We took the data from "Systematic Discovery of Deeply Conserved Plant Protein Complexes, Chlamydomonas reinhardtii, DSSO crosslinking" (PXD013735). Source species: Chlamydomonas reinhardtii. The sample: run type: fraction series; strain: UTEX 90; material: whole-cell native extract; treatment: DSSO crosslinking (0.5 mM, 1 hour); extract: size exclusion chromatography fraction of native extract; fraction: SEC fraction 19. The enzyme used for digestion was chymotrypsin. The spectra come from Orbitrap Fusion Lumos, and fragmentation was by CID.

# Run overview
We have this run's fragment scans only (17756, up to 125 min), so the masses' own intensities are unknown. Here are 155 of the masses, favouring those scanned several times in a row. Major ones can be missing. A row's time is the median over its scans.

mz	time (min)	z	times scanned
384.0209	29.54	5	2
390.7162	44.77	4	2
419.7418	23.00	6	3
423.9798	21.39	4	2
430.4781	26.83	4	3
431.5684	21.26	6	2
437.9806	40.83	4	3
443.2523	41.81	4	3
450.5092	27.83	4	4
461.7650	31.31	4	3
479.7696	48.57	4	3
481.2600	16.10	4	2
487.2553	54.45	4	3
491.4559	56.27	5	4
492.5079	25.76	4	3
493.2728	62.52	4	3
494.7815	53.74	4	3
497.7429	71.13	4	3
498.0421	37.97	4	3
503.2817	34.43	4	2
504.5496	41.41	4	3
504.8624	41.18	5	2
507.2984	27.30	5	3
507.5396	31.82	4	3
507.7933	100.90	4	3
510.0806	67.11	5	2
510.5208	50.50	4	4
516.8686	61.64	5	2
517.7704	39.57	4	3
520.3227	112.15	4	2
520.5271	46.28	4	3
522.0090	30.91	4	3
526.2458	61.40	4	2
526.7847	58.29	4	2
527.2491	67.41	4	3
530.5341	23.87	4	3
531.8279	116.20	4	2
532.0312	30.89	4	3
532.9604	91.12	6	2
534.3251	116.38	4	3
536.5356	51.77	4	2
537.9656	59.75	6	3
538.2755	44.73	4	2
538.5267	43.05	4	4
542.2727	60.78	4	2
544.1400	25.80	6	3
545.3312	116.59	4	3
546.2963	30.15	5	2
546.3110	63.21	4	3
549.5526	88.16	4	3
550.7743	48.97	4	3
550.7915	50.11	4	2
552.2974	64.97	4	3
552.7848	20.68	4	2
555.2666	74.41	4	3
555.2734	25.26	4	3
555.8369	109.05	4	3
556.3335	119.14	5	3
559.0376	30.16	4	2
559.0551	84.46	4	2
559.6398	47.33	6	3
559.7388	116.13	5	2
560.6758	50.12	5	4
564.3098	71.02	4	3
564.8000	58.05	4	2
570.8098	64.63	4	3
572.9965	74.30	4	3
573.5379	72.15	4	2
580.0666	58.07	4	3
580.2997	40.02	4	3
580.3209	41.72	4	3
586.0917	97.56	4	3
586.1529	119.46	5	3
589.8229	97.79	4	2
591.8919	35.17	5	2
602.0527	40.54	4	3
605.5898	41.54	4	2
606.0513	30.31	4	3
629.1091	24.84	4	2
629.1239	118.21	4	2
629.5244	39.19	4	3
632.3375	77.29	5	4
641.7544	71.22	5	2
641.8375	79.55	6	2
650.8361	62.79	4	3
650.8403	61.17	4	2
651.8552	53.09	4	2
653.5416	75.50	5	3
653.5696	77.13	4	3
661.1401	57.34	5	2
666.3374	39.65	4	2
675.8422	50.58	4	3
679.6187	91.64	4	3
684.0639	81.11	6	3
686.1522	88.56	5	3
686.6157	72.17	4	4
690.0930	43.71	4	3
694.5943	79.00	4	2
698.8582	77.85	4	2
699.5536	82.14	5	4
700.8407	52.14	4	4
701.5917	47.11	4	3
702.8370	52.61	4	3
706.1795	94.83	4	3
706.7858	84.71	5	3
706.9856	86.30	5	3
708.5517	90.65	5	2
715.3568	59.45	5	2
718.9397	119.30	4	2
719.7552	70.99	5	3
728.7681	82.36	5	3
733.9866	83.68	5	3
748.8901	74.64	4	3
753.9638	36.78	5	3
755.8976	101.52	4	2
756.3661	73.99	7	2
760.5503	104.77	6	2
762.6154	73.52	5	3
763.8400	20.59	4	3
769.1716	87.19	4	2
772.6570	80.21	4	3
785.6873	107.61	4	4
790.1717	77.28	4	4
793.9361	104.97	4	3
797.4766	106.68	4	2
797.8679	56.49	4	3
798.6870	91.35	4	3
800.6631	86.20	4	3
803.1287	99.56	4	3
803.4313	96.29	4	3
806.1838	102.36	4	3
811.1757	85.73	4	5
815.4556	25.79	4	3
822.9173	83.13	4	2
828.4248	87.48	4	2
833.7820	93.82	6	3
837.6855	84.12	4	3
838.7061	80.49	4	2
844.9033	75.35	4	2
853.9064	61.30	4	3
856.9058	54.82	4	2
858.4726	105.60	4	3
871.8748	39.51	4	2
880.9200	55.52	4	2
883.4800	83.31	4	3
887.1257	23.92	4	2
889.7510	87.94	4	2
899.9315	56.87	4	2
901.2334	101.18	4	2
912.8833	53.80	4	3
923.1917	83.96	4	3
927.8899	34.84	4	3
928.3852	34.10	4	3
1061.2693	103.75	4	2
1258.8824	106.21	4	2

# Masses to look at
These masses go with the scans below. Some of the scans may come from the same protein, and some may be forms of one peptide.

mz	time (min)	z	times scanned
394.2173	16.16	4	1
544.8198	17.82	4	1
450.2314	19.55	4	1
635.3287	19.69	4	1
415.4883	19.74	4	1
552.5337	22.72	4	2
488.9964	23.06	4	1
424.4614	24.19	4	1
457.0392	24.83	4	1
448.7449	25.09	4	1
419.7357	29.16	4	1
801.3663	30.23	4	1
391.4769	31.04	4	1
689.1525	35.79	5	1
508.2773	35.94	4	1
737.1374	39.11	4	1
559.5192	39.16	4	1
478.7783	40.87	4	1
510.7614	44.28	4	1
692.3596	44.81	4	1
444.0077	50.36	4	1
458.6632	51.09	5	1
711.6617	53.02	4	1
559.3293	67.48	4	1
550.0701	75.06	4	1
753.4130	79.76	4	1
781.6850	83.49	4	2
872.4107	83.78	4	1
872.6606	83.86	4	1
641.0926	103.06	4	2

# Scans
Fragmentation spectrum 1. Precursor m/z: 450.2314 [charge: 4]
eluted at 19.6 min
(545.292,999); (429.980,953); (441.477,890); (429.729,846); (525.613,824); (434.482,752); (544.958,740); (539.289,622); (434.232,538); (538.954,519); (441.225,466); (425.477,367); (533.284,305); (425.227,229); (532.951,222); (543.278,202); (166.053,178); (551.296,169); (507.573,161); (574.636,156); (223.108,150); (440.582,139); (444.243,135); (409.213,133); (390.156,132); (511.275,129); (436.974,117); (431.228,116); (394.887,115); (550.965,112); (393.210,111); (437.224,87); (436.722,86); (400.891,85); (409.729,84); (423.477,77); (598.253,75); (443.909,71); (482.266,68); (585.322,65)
Peak annotations: none
Hits: not identified

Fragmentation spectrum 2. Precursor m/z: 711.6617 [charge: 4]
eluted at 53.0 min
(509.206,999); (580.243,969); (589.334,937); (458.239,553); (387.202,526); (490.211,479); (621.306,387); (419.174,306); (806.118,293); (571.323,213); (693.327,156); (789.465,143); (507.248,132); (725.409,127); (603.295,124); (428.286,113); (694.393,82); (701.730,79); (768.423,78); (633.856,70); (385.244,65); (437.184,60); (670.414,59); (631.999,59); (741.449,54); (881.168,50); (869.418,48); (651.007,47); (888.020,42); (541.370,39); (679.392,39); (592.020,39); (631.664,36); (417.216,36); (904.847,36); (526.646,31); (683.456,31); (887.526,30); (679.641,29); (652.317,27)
Peak annotations: 428.286 -> y4 | 541.370 -> y5 +L | 670.414 -> y6 +E | 741.449 -> y7 +A | 633.856 -> y13(2+) | 385.244 -> b4 | 789.465 -> b15(2+) | 526.646 -> b15(3+) | 887.526 -> b17(2+) +PV | 592.020 -> b17(3+) | 701.730 -> b21(3+) | 725.409 -> b22(3+) +A | 768.423 -> b23(3+) +E | 806.118 -> b24(3+) +L | 881.168 -> b26(3+) +PK | 904.847 -> b27(3+) +A | 888.020 -> b17(2+) iso1
Hits:
#1 TLAVPRRRSGLAEAVPVGGSQAELPKAL, 90%
Protein: Uncharacterized protein (CHLRE_09g396800v5, A0A2K3DD56)

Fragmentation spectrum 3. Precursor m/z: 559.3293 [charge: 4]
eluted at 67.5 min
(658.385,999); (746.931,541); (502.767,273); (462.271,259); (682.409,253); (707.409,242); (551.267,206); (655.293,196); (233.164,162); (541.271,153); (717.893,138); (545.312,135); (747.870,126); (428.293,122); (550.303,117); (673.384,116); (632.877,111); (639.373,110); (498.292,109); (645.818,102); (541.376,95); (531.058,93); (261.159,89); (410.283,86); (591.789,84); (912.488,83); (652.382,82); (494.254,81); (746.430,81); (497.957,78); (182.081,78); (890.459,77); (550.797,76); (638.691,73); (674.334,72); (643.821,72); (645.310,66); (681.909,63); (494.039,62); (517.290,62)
Peak annotations: 632.877 -> y12(2+) | 639.373 -> y18(3+) | 658.385 -> y19(3+) +G | 494.039 -> y19(4+) | 707.409 -> y20(3+) +F | 261.159 -> b2 +IF | 462.271 -> y4-18 | 233.164 -> a2
Hits:
#1 IFGPSKLPELGKSLGKTVKSF isolated at M+1, 55%
#2 something unlisted, 45%
Protein: Uncharacterized protein (CHLRE_10g438550v5, A8IIS8), if the peptide is right

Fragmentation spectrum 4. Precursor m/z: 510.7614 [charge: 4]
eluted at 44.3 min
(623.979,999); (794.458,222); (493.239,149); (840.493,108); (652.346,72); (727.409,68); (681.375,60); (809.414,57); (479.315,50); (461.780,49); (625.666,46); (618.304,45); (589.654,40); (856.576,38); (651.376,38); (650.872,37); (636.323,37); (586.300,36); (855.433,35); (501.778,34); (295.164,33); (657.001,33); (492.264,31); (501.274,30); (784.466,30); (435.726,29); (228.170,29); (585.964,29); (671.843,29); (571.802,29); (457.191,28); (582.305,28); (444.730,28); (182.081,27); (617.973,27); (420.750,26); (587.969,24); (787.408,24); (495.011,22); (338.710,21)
Peak annotations: 571.802 -> y10(2+) | 636.323 -> y11(2+) +E | 671.843 -> y12(2+) +A | 585.964 -> y15(3+) +ERQ | 623.979 -> y16(3+) +N | 657.001 -> y17(3+) +V | 587.969 -> b16(3+) | 625.666 -> b17(3+) +L | 586.300 -> y15(3+) iso1
Hits:
#1 AVNERQAEALVRSHEALM[+15.9949], 85%
#2 something unlisted, 15%
Protein: TrmE-type G domain-containing protein (CHLRE_16g681238v5, A0A2K3CVZ3)

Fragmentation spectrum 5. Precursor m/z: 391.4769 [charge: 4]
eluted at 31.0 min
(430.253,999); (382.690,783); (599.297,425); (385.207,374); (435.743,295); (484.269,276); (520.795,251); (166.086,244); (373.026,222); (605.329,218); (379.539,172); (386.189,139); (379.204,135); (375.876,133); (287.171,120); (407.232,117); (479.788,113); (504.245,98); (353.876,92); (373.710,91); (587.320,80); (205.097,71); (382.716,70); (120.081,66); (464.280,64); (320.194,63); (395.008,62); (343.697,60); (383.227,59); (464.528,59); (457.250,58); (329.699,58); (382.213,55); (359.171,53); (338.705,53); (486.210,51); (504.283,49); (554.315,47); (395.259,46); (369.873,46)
Peak annotations: 373.710 -> y6(2+) | 430.253 -> y7(2+) +L | 287.171 -> y7(3+) | 479.788 -> y8(2+) +V | 320.194 -> y8(3+) | 353.876 -> y9(3+) +T | 504.283 -> b4 | 605.329 -> b5 +T | 587.320 -> b5-18 | 343.697 -> b6-18(2+) | 120.081 -> imm. F
Hits:
#1 KIFDTVLEKADKR, 60%
#2 something unlisted, 40%
Protein: TOG domain-containing protein (CHLRE_14g633750v5, A0A2K3CZ10), if the peptide is right

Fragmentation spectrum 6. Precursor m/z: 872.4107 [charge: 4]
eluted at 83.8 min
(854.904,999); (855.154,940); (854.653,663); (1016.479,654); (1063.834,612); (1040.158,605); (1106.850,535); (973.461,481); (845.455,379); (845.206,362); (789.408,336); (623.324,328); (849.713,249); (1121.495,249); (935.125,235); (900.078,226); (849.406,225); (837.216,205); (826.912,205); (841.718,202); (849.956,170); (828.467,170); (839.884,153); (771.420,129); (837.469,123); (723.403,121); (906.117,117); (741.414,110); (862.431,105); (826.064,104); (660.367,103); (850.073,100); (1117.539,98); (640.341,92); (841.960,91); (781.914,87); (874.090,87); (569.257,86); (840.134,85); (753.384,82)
Peak annotations: 660.367 -> y6 | 789.408 -> y7 +E | 1117.539 -> y10 +VND | 623.324 -> y11(2+) +K | 849.406 -> y22(3+) | 906.117 -> y24(3+) +VA | 935.125 -> y25(3+) +S | 973.461 -> y26(3+) +D | 1016.479 -> y27(3+) +E | 1040.158 -> y28(3+) +A | 1063.834 -> y29(3+) +A | 1106.850 -> y30(3+) +E | 854.653 -> y31(4+) +P | 569.257 -> b6 | 1121.495 -> b21(2+) | 900.078 -> b25(3+) | 854.904 -> y31(4+) iso1 | 855.154 -> y31(4+) iso2
Hits:
#1 APEAAEDSVAAELEDC[+57.0215]QRALDKVNDEASDRVL, 90%
Protein: Nucleosome assembly protein (CHLRE_06g307600v5, A0A2K3DRG2)

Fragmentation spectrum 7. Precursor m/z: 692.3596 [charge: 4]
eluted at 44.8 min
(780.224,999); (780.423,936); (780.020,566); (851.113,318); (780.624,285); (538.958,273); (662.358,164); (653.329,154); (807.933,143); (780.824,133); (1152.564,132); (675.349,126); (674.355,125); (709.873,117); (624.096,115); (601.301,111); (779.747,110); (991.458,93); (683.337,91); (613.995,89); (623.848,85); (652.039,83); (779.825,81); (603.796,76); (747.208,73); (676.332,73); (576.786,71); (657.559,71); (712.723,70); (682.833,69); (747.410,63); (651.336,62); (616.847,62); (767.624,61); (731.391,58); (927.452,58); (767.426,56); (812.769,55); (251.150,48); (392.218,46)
Peak annotations: 603.796 -> y11(2+) | 653.329 -> y12(2+) +V | 709.873 -> y13(2+) +L | 807.933 -> y15(2+) +PV | 538.958 -> y15(3+) | 613.995 -> y18(3+) +PGA | 712.723 -> y21(3+) +PKA | 779.747 -> y23(3+) +SN | 812.769 -> y24(3+) +V | 851.113 -> y25(3+) +D | 927.452 -> b9 | 1152.564 -> b12 +PGA | 576.786 -> b12(2+) | 731.391 -> b15(2+) +PVL | 991.458 -> y9-17
Hits:
#1 SQDVSNPKAPGAPVLVTPGSEARGERF, 90%
Protein: Peptidase S9 prolyl oligopeptidase catalytic domain-containing protein (CHLRE_10g423300v5, A0A2K3D9C0)

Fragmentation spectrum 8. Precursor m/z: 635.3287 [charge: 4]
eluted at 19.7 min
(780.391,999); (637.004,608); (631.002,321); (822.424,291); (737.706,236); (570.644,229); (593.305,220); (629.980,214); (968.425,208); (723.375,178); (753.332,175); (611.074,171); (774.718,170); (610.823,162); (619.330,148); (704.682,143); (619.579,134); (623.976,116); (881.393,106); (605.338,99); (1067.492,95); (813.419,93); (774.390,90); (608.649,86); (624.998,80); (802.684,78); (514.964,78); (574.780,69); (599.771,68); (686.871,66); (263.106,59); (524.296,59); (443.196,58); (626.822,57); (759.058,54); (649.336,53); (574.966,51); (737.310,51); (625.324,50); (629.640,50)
Peak annotations: 593.305 -> y5 | 753.332 -> y6 +C[+57.0215] | 881.393 -> y7 +Q | 968.425 -> y8 +S | 1067.492 -> y9 +V | 704.682 -> y19(3+) | 737.706 -> y20(3+) +V | 780.391 -> y21(3+) +Q | 686.871 -> b13(2+) | 524.296 -> b15(3+) +VV | 649.336 -> b18(3+) +SQC[+57.0215] | 574.780 -> y10-18(2+) | 774.390 -> y14-18(2+) | 619.330 -> precursor-64(4+) | 619.579 -> precursor-64(4+) iso1
Hits:
#1 AKQVGM[+15.9949]VRSGDKVVVSQC[+57.0215]PRTGY, 90%
Protein: Pyruvate kinase (CHLRE_02g147900v5, A0A2K3E3L1)

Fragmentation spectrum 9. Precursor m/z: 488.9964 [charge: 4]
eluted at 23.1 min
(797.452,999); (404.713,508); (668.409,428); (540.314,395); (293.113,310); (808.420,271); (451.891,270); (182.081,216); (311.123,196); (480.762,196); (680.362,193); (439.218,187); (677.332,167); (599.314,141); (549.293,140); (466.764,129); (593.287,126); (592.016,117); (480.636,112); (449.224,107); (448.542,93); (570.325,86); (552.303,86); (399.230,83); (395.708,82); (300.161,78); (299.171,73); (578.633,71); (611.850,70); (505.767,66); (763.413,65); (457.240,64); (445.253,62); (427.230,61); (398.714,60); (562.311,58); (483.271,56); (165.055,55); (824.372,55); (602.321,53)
Peak annotations: 182.081 -> y1 +Y | 593.287 -> y9(2+) | 677.332 -> y11(2+) +PA | 451.891 -> y11(3+) | 599.314 -> b5 | 300.161 -> b5(2+)
Hits:
#1 LRAEEPADNIM[+15.9949]RTRTY isolated at M+1, 60%
#2 something unlisted, 40%
Protein: Autophagy-related protein 3 (CHLRE_02g102350v5, A8I4N9), if the peptide is right

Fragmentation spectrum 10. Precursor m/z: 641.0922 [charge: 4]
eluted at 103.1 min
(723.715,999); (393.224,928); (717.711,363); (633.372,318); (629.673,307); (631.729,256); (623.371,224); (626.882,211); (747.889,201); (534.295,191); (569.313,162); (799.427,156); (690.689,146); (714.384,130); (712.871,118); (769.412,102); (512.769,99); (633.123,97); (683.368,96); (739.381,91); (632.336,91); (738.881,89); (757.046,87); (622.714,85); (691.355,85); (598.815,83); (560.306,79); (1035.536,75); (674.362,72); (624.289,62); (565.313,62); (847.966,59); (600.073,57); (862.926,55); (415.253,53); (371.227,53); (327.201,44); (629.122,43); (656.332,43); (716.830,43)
Peak annotations: 393.224 -> y3 +ARF | 512.769 -> y9(2+) | 569.313 -> y10(2+) +L | 683.368 -> y12(2+) +DL | 747.889 -> y13(2+) +E | 534.295 -> b10(2+) | 598.815 -> b11(2+) +E | 656.332 -> b12(2+) +D | 712.871 -> b13(2+) +L | 769.412 -> b14(2+) +L | 565.313 -> b15(3+) +R | 1035.536 -> b19(2+) | 690.689 -> b19(3+) | 723.715 -> b20(3+) +V | 799.427 -> b22(3+) +AR | 560.306 -> y10-18(2+) | 674.362 -> y12-18(2+) | 738.881 -> y13-18(2+) | 739.381 -> y13-17(2+)
Hits:
#1 GPQSRTVEVLEDLLRAGM[+15.9949]TVARF, 90%
Protein: Pyruvate kinase (CHLRE_02g147900v5, A0A2K3E3L1)

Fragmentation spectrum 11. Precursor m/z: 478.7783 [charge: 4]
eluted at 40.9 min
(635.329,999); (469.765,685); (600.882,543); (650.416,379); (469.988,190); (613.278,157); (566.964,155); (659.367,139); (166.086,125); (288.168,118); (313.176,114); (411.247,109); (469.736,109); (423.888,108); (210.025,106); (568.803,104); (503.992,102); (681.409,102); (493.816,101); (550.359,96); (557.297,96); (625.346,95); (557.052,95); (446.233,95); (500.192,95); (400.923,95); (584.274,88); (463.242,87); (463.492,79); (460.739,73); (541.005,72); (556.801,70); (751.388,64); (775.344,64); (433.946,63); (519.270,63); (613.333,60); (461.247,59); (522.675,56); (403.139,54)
Peak annotations: 493.816 -> y8(2+) | 550.359 -> y9(2+) +I | 600.882 -> y10(2+) +T | 400.923 -> y10(3+) | 650.416 -> y11(2+) +V | 433.946 -> y11(3+) | 503.992 -> y13(3+) +PL | 403.139 -> b3 +C[+57.0215]NQ | 500.192 -> b4 +P | 613.278 -> b5 +L
Hits:
#1 C[+57.0215]NQPLVTIAKGKKLRW, 90%
Protein: Ferroxidase-like protein (FOX1, Q8LL91)

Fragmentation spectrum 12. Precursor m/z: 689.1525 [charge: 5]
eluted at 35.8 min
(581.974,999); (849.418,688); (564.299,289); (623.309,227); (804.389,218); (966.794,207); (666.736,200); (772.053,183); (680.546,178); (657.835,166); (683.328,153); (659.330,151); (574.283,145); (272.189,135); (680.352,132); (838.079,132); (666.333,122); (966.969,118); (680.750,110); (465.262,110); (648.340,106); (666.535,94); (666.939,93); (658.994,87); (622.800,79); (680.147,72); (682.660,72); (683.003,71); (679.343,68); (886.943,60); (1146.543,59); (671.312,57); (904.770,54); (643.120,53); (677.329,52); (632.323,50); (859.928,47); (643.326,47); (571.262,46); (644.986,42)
Peak annotations: 272.189 -> y4(2+) | 465.262 -> y8(2+) | 581.974 -> y17(3+) | 772.053 -> y25(3+) | 564.299 -> b11(2+) | 849.418 -> b19(2+) | 838.079 -> b28(3+) | 904.770 -> b30(3+) +AE | 966.794 -> b32(3+) +AD
Hits:
#1 TVRRAAATNADGAAGAGADGRSGVSAAEAEADRRVL isolated at M+1, 60%
#2 something unlisted, 40%
Protein: glutathione gamma-glutamylcysteinyltransferase (CHLRE_07g319500v5, A0A2K3DIY5), if the peptide is right

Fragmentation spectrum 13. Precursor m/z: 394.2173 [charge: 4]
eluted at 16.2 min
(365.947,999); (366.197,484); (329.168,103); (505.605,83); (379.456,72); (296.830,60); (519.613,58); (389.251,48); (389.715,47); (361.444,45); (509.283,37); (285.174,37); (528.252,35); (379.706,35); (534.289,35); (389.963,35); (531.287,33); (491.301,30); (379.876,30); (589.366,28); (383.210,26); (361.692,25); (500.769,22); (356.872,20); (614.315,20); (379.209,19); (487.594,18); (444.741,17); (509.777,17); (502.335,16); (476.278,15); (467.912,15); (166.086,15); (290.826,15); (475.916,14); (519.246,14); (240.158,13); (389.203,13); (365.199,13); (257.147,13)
Peak annotations: 389.251 -> y3 +TRL | 502.335 -> y4 +L | 589.366 -> y5 +S | 531.287 -> y9(2+) | 257.147 -> b4(2+) | 290.826 -> b7(3+) +SNR | 329.168 -> b8(3+) +D | 528.252 -> b9-17(2+) | 389.715 -> precursor-18(4+) | 389.963 -> precursor-17(4+)
Hits:
#1 RRAESNRDSLTRL, 90%
Protein: Carbohydrate binding module family 25 domain-containing protein (CHLRE_13g579566v5, A0A2K3D091)

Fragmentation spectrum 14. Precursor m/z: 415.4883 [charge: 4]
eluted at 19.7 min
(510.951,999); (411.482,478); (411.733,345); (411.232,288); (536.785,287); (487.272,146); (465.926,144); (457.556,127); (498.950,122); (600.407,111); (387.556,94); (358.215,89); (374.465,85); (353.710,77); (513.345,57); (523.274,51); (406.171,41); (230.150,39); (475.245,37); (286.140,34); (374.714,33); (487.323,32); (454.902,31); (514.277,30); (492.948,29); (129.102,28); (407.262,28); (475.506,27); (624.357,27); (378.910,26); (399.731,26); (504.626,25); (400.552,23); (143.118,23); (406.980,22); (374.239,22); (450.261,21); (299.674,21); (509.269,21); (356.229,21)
Peak annotations: 509.269 -> y5 | 387.556 -> y10(3+) | 487.272 -> y13(3+) +AVE | 510.951 -> y14(3+) +A | 411.232 -> precursor-17(4+) | 411.482 -> precursor-17(4+) iso1 | 411.733 -> precursor-17(4+) iso2
Hits:
#1 KAAVERRPELSKAGF, 90%
Protein: Saccharopine dehydrogenase NADP binding domain-containing protein (CHLRE_16g666050v5, A8JF72)

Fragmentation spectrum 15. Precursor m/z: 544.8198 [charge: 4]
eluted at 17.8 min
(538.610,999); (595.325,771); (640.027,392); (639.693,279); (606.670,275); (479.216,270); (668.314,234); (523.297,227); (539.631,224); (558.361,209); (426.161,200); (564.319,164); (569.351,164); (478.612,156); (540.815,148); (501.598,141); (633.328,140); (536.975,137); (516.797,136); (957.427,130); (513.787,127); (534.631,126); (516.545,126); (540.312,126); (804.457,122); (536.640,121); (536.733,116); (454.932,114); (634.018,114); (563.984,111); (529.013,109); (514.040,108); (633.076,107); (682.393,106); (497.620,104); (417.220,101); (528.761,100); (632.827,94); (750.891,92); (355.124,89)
Peak annotations: 558.361 -> y5 | 804.457 -> y15(2+) | 536.640 -> y15(3+) | 569.351 -> b6 | 454.932 -> b13(3+) | 478.612 -> b14(3+) +A | 497.620 -> b15(3+) +G | 563.984 -> b17(3+) +QA | 606.670 -> b18(3+) +Q | 639.693 -> b19(3+) +V | 682.393 -> b20(3+) +K | 536.975 -> y15(3+) iso1 | 564.319 -> b17(3+) iso1 | 640.027 -> b19(3+) iso1
Hits:
#1 GAKRGVPVKKPEDAGQAQVKL, 85%
#2 something unlisted, 15%
Protein: K Homology domain-containing protein (CHLRE_16g672750v5, A8J3F8)

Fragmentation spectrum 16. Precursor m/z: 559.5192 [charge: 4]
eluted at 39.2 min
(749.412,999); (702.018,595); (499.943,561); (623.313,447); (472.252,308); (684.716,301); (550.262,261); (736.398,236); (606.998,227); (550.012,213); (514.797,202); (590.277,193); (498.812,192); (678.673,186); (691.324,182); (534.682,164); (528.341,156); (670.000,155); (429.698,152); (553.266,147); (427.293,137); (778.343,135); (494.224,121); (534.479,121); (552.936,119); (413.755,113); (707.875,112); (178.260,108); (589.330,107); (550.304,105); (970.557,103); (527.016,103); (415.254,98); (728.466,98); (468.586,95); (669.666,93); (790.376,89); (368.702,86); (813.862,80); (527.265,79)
Peak annotations: none
Hits: unknown

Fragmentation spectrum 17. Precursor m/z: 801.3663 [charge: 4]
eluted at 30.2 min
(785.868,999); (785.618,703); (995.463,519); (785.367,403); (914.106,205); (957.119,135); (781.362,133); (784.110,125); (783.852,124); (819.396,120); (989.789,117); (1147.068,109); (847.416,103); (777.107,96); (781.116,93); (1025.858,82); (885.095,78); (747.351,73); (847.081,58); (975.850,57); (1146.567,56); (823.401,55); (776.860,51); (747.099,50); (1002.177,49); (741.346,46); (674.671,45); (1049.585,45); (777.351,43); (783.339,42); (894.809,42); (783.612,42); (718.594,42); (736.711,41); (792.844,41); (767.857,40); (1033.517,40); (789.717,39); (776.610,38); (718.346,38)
Peak annotations: 819.396 -> y14(2+) | 674.671 -> y17(3+) +RLD | 789.717 -> y20(3+) +C[+57.0215]GK | 823.401 -> y21(3+) +T | 847.081 -> y22(3+) +A | 885.095 -> y23(3+) +N | 914.106 -> y24(3+) +S | 957.119 -> y25(3+) +E | 995.463 -> y26(3+) +D | 783.612 -> y27(4+) +M[+15.9949] | 783.339 -> b14(2+) | 785.367 -> precursor-64(4+) | 785.618 -> precursor-64(4+) iso1 | 785.868 -> precursor-64(4+) iso2 | 847.416 -> y22(3+) iso1
Hits:
#1 AM[+15.9949]DESNATC[+57.0215]GKRLDSIGVENTEENRRAY, 90%
Protein: Fructose-bisphosphate aldolase 1, chloroplastic (ALDCHL, Q42690)

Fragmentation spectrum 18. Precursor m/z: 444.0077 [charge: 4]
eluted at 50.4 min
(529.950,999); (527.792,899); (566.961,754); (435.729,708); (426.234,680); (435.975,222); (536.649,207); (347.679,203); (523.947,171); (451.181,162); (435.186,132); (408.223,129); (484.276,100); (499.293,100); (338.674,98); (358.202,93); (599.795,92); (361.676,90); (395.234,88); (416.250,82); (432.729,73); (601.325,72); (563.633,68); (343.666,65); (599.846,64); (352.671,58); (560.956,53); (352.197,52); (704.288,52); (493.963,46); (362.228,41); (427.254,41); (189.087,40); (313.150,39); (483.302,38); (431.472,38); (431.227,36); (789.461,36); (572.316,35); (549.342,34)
Peak annotations: 499.293 -> b10(2+) | 493.963 -> b15(3+) | 536.649 -> b16(3+) +Q | 362.228 -> b7-17(2+)
Hits:
#1 KLARTVADAAVARVGQF, 60%
#2 something unlisted, 40%
Protein: Uncharacterized protein (CHLRE_06g275650v5, A8HVA6), if the peptide is right

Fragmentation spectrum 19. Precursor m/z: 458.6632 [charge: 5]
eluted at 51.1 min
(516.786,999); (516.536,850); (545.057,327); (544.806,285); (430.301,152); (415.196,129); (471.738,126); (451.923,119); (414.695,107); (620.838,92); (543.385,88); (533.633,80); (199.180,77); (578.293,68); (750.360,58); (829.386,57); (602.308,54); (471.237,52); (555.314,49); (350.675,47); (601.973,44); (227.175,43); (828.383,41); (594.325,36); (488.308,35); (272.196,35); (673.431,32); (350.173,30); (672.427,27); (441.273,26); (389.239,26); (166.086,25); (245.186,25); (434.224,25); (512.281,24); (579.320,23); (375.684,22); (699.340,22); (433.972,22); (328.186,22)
Peak annotations: 389.239 -> y3 +EKL | 533.633 -> y15(3+) | 579.320 -> y16(3+) +H | 227.175 -> b2 +II | 441.273 -> b4 +DV | 199.180 -> a2
Hits:
#1 IIDVLHPGRANVSKSELAEKL, 90%
Protein: 40S ribosomal protein S24 (CHLRE_10g456200v5, A8I0I1)

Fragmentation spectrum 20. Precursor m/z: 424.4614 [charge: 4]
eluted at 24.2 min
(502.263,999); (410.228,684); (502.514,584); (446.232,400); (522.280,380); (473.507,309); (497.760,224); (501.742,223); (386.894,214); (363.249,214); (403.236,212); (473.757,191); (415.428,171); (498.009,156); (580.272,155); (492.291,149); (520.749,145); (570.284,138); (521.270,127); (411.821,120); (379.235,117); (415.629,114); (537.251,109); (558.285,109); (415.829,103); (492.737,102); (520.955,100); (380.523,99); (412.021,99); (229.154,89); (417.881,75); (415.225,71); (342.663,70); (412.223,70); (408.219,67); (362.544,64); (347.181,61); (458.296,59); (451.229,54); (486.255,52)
Peak annotations: 451.229 -> y3 +ERF | 580.272 -> y4 +E | 347.181 -> y5(2+) +I | 501.742 -> b8(2+) | 558.285 -> b9(2+) +I | 492.737 -> b8-18(2+)
Hits:
#1 M[+15.9949]RRQTEPSIEERF, 80%
#2 something unlisted, 20%
Protein: Pseudouridine synthase I TruA alpha/beta domain-containing protein (CHLRE_02g086050v5, A0A2K3E0W3), if the peptide is right

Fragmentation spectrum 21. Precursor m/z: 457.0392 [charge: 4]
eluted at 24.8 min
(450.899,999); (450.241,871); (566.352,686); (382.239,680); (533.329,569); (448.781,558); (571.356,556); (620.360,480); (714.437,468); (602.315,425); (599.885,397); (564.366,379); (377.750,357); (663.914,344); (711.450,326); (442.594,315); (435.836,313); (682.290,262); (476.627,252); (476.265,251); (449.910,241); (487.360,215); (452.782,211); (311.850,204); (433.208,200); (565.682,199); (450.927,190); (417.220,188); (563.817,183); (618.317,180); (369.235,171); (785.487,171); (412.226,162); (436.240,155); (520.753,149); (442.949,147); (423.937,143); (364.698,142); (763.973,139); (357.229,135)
Peak annotations: 487.360 -> y4 | 564.366 -> y11(2+) | 599.885 -> y12(2+) +A | 423.937 -> y13(3+) +A | 663.914 -> y14(2+) +G | 442.949 -> y14(3+) | 714.437 -> y15(2+) +T | 476.627 -> y15(3+) | 763.973 -> y16(2+) +V | 533.329 -> y17(3+) +A | 566.352 -> y18(3+) +V | 563.817 -> b13(2+) | 620.360 -> b14(2+) +L | 452.782 -> precursor-17(4+)
Hits:
#1 KVAVTGAAGRTGGLVVKKL, 99%
Protein: NAD(P)-binding domain-containing protein (CHLRE_06g279850v5, A0A2K3DPM9)

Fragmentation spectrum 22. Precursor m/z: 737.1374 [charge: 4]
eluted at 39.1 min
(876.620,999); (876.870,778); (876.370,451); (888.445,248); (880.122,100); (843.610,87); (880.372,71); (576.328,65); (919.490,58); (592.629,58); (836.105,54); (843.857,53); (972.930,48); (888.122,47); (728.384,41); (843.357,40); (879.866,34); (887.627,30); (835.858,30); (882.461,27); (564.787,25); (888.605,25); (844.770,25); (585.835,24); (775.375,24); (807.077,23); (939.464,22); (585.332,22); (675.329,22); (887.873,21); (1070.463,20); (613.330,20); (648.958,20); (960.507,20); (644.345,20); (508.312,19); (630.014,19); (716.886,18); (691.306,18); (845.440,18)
Peak annotations: 888.445 -> y17(2+) | 592.629 -> y17(3+) | 807.077 -> y23(3+) | 844.770 -> y24(3+) +L | 882.461 -> y25(3+) +L | 585.332 -> b11(2+) | 508.312 -> b5-18 | 576.328 -> b11-18(2+) | 585.835 -> b11(2+) iso1
Hits:
#1 EGILLKPAM[+15.9949]VTPGADC[+57.0215]KNKAGPAKVAEY isolated at M+1, 60%
#2 something unlisted, 40%
Protein: Fructose-bisphosphate aldolase 1, chloroplastic (ALDCHL, Q42690), if the peptide is right

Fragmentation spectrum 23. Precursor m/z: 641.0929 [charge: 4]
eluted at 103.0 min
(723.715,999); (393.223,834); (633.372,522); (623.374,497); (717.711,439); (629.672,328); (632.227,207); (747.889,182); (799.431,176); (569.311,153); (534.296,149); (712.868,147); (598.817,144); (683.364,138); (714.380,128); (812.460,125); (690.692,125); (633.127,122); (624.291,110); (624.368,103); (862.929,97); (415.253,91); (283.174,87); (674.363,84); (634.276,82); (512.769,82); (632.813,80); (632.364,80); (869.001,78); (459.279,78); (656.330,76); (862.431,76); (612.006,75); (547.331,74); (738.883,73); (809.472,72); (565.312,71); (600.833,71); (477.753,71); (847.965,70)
The same precursor as scan 10 and at about the same time. Shared peaks include scan 10's b19(3+), b20(3+), b22(3+), y3, y9(2+), y10(2+), y12(2+) and y13(2+).
Peak annotations: 393.223 -> y3 +ARF | 512.769 -> y9(2+) | 569.311 -> y10(2+) +L | 683.364 -> y12(2+) +DL | 747.889 -> y13(2+) +E | 477.753 -> b9(2+) | 534.296 -> b10(2+) +L | 598.817 -> b11(2+) +E | 656.330 -> b12(2+) +D | 712.868 -> b13(2+) +L | 565.312 -> b15(3+) +LR | 690.692 -> b19(3+) | 723.715 -> b20(3+) +V | 799.431 -> b22(3+) +AR | 674.363 -> y12-18(2+) | 738.883 -> y13-18(2+)
Hits:
#1 GPQSRTVEVLEDLLRAGM[+15.9949]TVARF, 90%
Protein: Pyruvate kinase (CHLRE_02g147900v5, A0A2K3E3L1)

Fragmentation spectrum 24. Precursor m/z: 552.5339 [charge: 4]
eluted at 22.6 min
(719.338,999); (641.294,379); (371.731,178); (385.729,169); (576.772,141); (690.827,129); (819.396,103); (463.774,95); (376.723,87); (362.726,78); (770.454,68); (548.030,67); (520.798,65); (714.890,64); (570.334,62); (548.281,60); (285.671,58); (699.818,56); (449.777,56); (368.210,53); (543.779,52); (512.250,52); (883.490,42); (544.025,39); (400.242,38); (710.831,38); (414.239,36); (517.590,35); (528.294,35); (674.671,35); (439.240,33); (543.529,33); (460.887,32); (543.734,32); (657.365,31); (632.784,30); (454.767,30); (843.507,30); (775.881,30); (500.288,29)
Against scan 17, the neutral mass is about 995.33 Da lighter. Shared peaks include scan 17's y14(2+) and y17(3+). Shifted by that mass, divided by the ion's charge: that scan's b14(2+) to 285.671 (b5(2+) here).
Peak annotations: 576.772 -> y9(2+) | 641.294 -> y10(2+) +E | 690.827 -> y11(2+) +V | 460.887 -> y11(3+) | 719.338 -> y12(2+) +G | 775.881 -> y13(2+) +I | 517.590 -> y13(3+) | 819.396 -> y14(2+) +S | 674.671 -> y17(3+) +RLD | 570.334 -> b5 | 285.671 -> b5(2+) | 657.365 -> b6 +S | 770.454 -> b7 +I | 385.729 -> b7(2+) | 414.239 -> b8(2+) +G | 463.774 -> b9(2+) +V | 528.294 -> b10(2+) +E | 632.784 -> y10-17(2+) | 710.831 -> y12-17(2+) | 376.723 -> b7-18(2+) | 454.767 -> b9-18(2+) | 548.030 -> precursor-18(4+) | 548.281 -> precursor-18(4+) iso1
Hits:
#1 GKRLDSIGVENTEENRRAY, 90%
Protein: Fructose-bisphosphate aldolase 1, chloroplastic (ALDCHL, Q42690)

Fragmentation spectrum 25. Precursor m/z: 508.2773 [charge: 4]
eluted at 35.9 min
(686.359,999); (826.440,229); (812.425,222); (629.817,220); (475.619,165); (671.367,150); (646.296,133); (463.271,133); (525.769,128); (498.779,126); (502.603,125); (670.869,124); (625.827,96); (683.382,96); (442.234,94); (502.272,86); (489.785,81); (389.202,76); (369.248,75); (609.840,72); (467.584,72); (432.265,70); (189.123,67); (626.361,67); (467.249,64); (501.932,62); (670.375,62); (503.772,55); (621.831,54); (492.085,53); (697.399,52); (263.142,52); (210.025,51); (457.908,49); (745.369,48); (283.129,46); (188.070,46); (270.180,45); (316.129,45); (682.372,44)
Peak annotations: 525.769 -> y10(2+) | 625.827 -> y12(2+) +TV | 682.372 -> y13(2+) +L | 745.369 -> y7-18 | 503.772 -> precursor-18(4+)
Hits:
#1 KPAC[+57.0215]PILTVVTSAHEAKAH, 55%
#2 something unlisted, 45%
Protein: Pyruvate kinase (CHLRE_02g147900v5, A0A2K3E3L1), if the peptide is right

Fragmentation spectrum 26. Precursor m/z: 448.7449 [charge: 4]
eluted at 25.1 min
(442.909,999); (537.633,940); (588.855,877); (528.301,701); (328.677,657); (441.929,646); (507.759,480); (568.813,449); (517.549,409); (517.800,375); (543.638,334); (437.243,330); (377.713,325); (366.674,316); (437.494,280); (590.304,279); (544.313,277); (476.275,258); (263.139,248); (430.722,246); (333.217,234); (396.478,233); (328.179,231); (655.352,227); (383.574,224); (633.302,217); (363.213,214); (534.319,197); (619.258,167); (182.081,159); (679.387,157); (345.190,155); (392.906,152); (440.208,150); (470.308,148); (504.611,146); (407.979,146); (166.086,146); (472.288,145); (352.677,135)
Peak annotations: 182.081 -> y1 +Y | 679.387 -> y6 | 568.813 -> y11(2+) | 328.677 -> b5(2+) | 430.722 -> b7(2+) +FG | 507.759 -> b9(2+) +PG | 442.909 -> b12(3+) +VGR | 504.611 -> b14(3+) +KG | 537.633 -> b15(3+) +V | 263.139 -> y2-18
Hits:
#1 RREVDFGPGVGRKGVY, 90%
Protein: Saccharopine dehydrogenase NADP binding domain-containing protein (CHLRE_16g666050v5, A8JF72)

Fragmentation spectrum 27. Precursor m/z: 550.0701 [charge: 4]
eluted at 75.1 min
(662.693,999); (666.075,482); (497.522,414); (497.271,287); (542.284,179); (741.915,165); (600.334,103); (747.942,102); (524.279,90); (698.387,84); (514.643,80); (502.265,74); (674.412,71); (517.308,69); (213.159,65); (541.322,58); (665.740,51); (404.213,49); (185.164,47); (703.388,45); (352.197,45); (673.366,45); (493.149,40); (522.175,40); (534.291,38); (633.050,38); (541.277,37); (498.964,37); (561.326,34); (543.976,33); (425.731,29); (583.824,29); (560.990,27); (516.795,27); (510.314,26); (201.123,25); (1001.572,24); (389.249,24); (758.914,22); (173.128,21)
Peak annotations: 389.249 -> y3 +RTL | 517.308 -> y4 +Q | 703.388 -> y5 +W | 352.197 -> y5(2+) | 425.731 -> y6(2+) +F | 674.412 -> b12(2+) | 747.942 -> b13(2+) +F | 498.964 -> b13(3+) | 560.990 -> b14(3+) +W | 561.326 -> b14(3+) iso1
Hits:
#1 AQRAEIIQKVPLFWQRTL, 90%
Protein: Nucleosome assembly protein (CHLRE_06g307600v5, A0A2K3DRG2)

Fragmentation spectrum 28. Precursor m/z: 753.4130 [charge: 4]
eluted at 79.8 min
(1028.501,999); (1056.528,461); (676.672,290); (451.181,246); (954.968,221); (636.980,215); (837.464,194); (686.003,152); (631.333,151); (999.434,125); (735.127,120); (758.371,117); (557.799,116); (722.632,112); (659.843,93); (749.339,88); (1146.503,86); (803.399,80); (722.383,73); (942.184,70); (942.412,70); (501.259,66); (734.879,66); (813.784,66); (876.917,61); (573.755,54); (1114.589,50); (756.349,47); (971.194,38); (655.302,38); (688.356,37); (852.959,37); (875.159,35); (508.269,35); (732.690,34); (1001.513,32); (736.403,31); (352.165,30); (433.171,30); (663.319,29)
Peak annotations: 736.403 -> y13(2+) | 813.784 -> y24(3+) | 837.464 -> y25(3+) +A | 875.159 -> y26(3+) +I | 942.184 -> y28(3+) +NS | 971.194 -> y29(3+) +S
Hits:
#1 VSNSIAGSVIGKAGANIEQLQRSSGARVQL, 60%
#2 something unlisted, 40%
Protein: K Homology domain-containing protein (CHLRE_16g672750v5, A8J3F8), if the peptide is right

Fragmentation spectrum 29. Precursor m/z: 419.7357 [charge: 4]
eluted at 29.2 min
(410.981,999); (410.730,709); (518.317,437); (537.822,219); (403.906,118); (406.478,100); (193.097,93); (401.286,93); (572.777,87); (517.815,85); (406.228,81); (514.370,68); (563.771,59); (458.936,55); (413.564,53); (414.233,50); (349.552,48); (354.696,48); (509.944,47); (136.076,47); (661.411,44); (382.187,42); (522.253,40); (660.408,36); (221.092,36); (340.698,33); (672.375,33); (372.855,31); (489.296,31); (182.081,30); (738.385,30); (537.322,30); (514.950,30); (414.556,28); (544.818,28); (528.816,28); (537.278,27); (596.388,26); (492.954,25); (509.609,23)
Peak annotations: 401.286 -> y3 +RLL | 514.370 -> y4 +L | 544.818 -> y9(2+) | 458.936 -> y12(3+) +GKT | 522.253 -> b10-18(2+) | 572.777 -> b11-18(2+)
Hits:
#1 EATGKTSKEETLRLL, 90%
Protein: Plastid lipid-associated protein/fibrillin conserved domain-containing protein (CHLRE_12g534250v5, A8IVP7)

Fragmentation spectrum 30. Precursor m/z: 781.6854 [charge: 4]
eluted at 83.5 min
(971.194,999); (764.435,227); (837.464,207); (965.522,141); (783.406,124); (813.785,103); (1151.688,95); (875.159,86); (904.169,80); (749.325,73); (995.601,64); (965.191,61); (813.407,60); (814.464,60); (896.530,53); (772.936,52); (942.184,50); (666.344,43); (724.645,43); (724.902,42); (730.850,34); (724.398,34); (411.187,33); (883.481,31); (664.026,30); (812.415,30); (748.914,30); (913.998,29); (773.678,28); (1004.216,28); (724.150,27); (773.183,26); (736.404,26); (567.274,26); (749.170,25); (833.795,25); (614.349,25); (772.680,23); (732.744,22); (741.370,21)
Peak annotations: 736.404 -> y13(2+) | 913.998 -> y17(2+) | 732.744 -> y21(3+) | 813.785 -> y24(3+) +GSV | 837.464 -> y25(3+) +A | 875.159 -> y26(3+) +I | 904.169 -> y27(3+) +S | 942.184 -> y28(3+) +N | 971.194 -> y29(3+) +S | 1004.216 -> y30(3+) +V | 614.349 -> b6 | 724.398 -> b8-18 | 812.415 -> b9-17
Hits:
#1 LVSNSIAGSVIGKAGANIEQLQRSSGARVQL, 90%
Protein: K Homology domain-containing protein (CHLRE_16g672750v5, A8J3F8)

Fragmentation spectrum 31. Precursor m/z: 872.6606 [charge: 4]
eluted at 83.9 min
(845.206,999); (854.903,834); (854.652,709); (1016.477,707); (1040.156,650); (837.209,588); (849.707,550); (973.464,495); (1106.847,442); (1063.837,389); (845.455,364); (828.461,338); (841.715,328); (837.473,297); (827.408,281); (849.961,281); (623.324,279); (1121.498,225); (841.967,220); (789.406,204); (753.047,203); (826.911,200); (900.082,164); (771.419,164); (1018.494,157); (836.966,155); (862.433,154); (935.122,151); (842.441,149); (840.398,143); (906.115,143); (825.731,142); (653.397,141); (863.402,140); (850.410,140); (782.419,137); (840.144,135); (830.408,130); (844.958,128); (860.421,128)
Peak annotations: 789.406 -> y7 | 623.324 -> y11(2+) | 825.731 -> y21(3+) | 906.115 -> y24(3+) +VAA | 935.122 -> y25(3+) +S | 973.464 -> y26(3+) +D | 1016.477 -> y27(3+) +E | 1040.156 -> y28(3+) +A | 1063.837 -> y29(3+) +A | 1106.847 -> y30(3+) +E | 854.652 -> y31(4+) +P | 1121.498 -> b21(2+) | 900.082 -> b25(3+) | 842.441 -> y15-17(2+) | 854.903 -> y31(4+) iso1
Hits:
#1 APEAAEDSVAAELEDC[+57.0215]QRALDKVNDEASDRVL isolated at M+1, 90%
Protein: Nucleosome assembly protein (CHLRE_06g307600v5, A0A2K3DRG2)

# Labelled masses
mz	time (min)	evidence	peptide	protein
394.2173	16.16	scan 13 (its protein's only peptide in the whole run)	RRAESNRDSLTRL	Carbohydrate binding module family 25 domain-containing protein (A0A2K3D091) (rests on one peptide)
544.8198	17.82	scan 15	GAKRGVPVKKPEDAGQAQVKL	K Homology domain-containing protein (A8J3F8)
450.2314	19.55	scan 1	unlabelled	-
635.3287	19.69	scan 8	AKQVGM[+15.9949]VRSGDKVVVSQC[+57.0215]PRTGY	Pyruvate kinase (A0A2K3E3L1)
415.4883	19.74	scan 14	KAAVERRPELSKAGF	Saccharopine dehydrogenase NADP binding domain-containing protein (A8JF72)
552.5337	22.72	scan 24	GKRLDSIGVENTEENRRAY	ALDCHL
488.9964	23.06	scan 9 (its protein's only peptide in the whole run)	LRAEEPADNIM[+15.9949]RTRTY isolated at M+1 (uncertain)	Autophagy-related protein 3 (A8I4N9), if the peptide is right (rests on one peptide)
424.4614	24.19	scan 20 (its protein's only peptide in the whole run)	M[+15.9949]RRQTEPSIEERF (uncertain)	Pseudouridine synthase I TruA alpha/beta domain-containing protein (A0A2K3E0W3), if the peptide is right (rests on one peptide)
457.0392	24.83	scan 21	KVAVTGAAGRTGGLVVKKL	NAD(P)-binding domain-containing protein (A0A2K3DPM9)
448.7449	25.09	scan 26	RREVDFGPGVGRKGVY	Saccharopine dehydrogenase NADP binding domain-containing protein (A8JF72)
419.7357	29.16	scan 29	EATGKTSKEETLRLL	Plastid lipid-associated protein/fibrillin conserved domain-containing protein (A8IVP7)
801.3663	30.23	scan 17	AM[+15.9949]DESNATC[+57.0215]GKRLDSIGVENTEENRRAY	ALDCHL
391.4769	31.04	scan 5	KIFDTVLEKADKR (uncertain)	TOG domain-containing protein (A0A2K3CZ10), if the peptide is right
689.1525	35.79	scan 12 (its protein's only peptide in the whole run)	TVRRAAATNADGAAGAGADGRSGVSAAEAEADRRVL isolated at M+1 (uncertain)	glutathione gamma-glutamylcysteinyltransferase (A0A2K3DIY5), if the peptide is right (rests on one peptide)
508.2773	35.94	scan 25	KPAC[+57.0215]PILTVVTSAHEAKAH (uncertain)	Pyruvate kinase (A0A2K3E3L1), if the peptide is right
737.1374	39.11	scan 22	EGILLKPAM[+15.9949]VTPGADC[+57.0215]KNKAGPAKVAEY isolated at M+1 (uncertain)	ALDCHL, if the peptide is right
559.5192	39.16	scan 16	unlabelled	-
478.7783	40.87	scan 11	C[+57.0215]NQPLVTIAKGKKLRW	FOX1
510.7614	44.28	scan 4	AVNERQAEALVRSHEALM[+15.9949]	TrmE-type G domain-containing protein (A0A2K3CVZ3)
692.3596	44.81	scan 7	SQDVSNPKAPGAPVLVTPGSEARGERF	Peptidase S9 prolyl oligopeptidase catalytic domain-containing protein (A0A2K3D9C0)
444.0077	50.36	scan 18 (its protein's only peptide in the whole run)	KLARTVADAAVARVGQF (uncertain)	Uncharacterized protein (A8HVA6), if the peptide is right (rests on one peptide)
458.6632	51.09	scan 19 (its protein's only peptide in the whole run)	IIDVLHPGRANVSKSELAEKL	40S ribosomal protein S24 (A8I0I1) (rests on one peptide)
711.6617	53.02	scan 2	TLAVPRRRSGLAEAVPVGGSQAELPKAL	Uncharacterized protein (A0A2K3DD56)
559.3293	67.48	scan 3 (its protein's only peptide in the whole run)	IFGPSKLPELGKSLGKTVKSF isolated at M+1 (uncertain)	Uncharacterized protein (A8IIS8), if the peptide is right (rests on one peptide)
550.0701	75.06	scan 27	AQRAEIIQKVPLFWQRTL	Nucleosome assembly protein (A0A2K3DRG2)
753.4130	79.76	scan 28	VSNSIAGSVIGKAGANIEQLQRSSGARVQL (uncertain)	K Homology domain-containing protein (A8J3F8), if the peptide is right
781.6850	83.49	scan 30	LVSNSIAGSVIGKAGANIEQLQRSSGARVQL	K Homology domain-containing protein (A8J3F8)
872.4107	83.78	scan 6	APEAAEDSVAAELEDC[+57.0215]QRALDKVNDEASDRVL	Nucleosome assembly protein (A0A2K3DRG2)
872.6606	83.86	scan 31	APEAAEDSVAAELEDC[+57.0215]QRALDKVNDEASDRVL isolated at M+1	Nucleosome assembly protein (A0A2K3DRG2)
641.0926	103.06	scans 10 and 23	GPQSRTVEVLEDLLRAGM[+15.9949]TVARF	Pyruvate kinase (A0A2K3E3L1)

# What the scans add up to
- Scans 6, 27 and 31: 2 peptides of Nucleosome assembly protein (CHLRE_06g307600v5, A0A2K3DRG2). These scans cover residues 32-63 and 78-95 of its 307 residues.
- Scans 8, 10 and 23: 2 peptides of Pyruvate kinase (CHLRE_02g147900v5, A0A2K3E3L1). These scans cover residues 37-59 and 539-561 of its 606 residues. Scan 25 may belong here too.
- Scans 14 and 26: 2 peptides of Saccharopine dehydrogenase NADP binding domain-containing protein (CHLRE_16g666050v5, A8JF72). These scans cover residues 82-96 and 264-279 of its 448 residues.
- Scans 15 and 30: 2 peptides of K Homology domain-containing protein (CHLRE_16g672750v5, A8J3F8). These scans cover residues 48-78 and 125-145 of its 338 residues. Scan 28 may belong here too.
- Scans 17 and 24: 2 peptides of Fructose-bisphosphate aldolase 1, chloroplastic (ALDCHL, Q42690). These scans cover residues 50-77 of its 377 residues. Scan 22 may belong here too.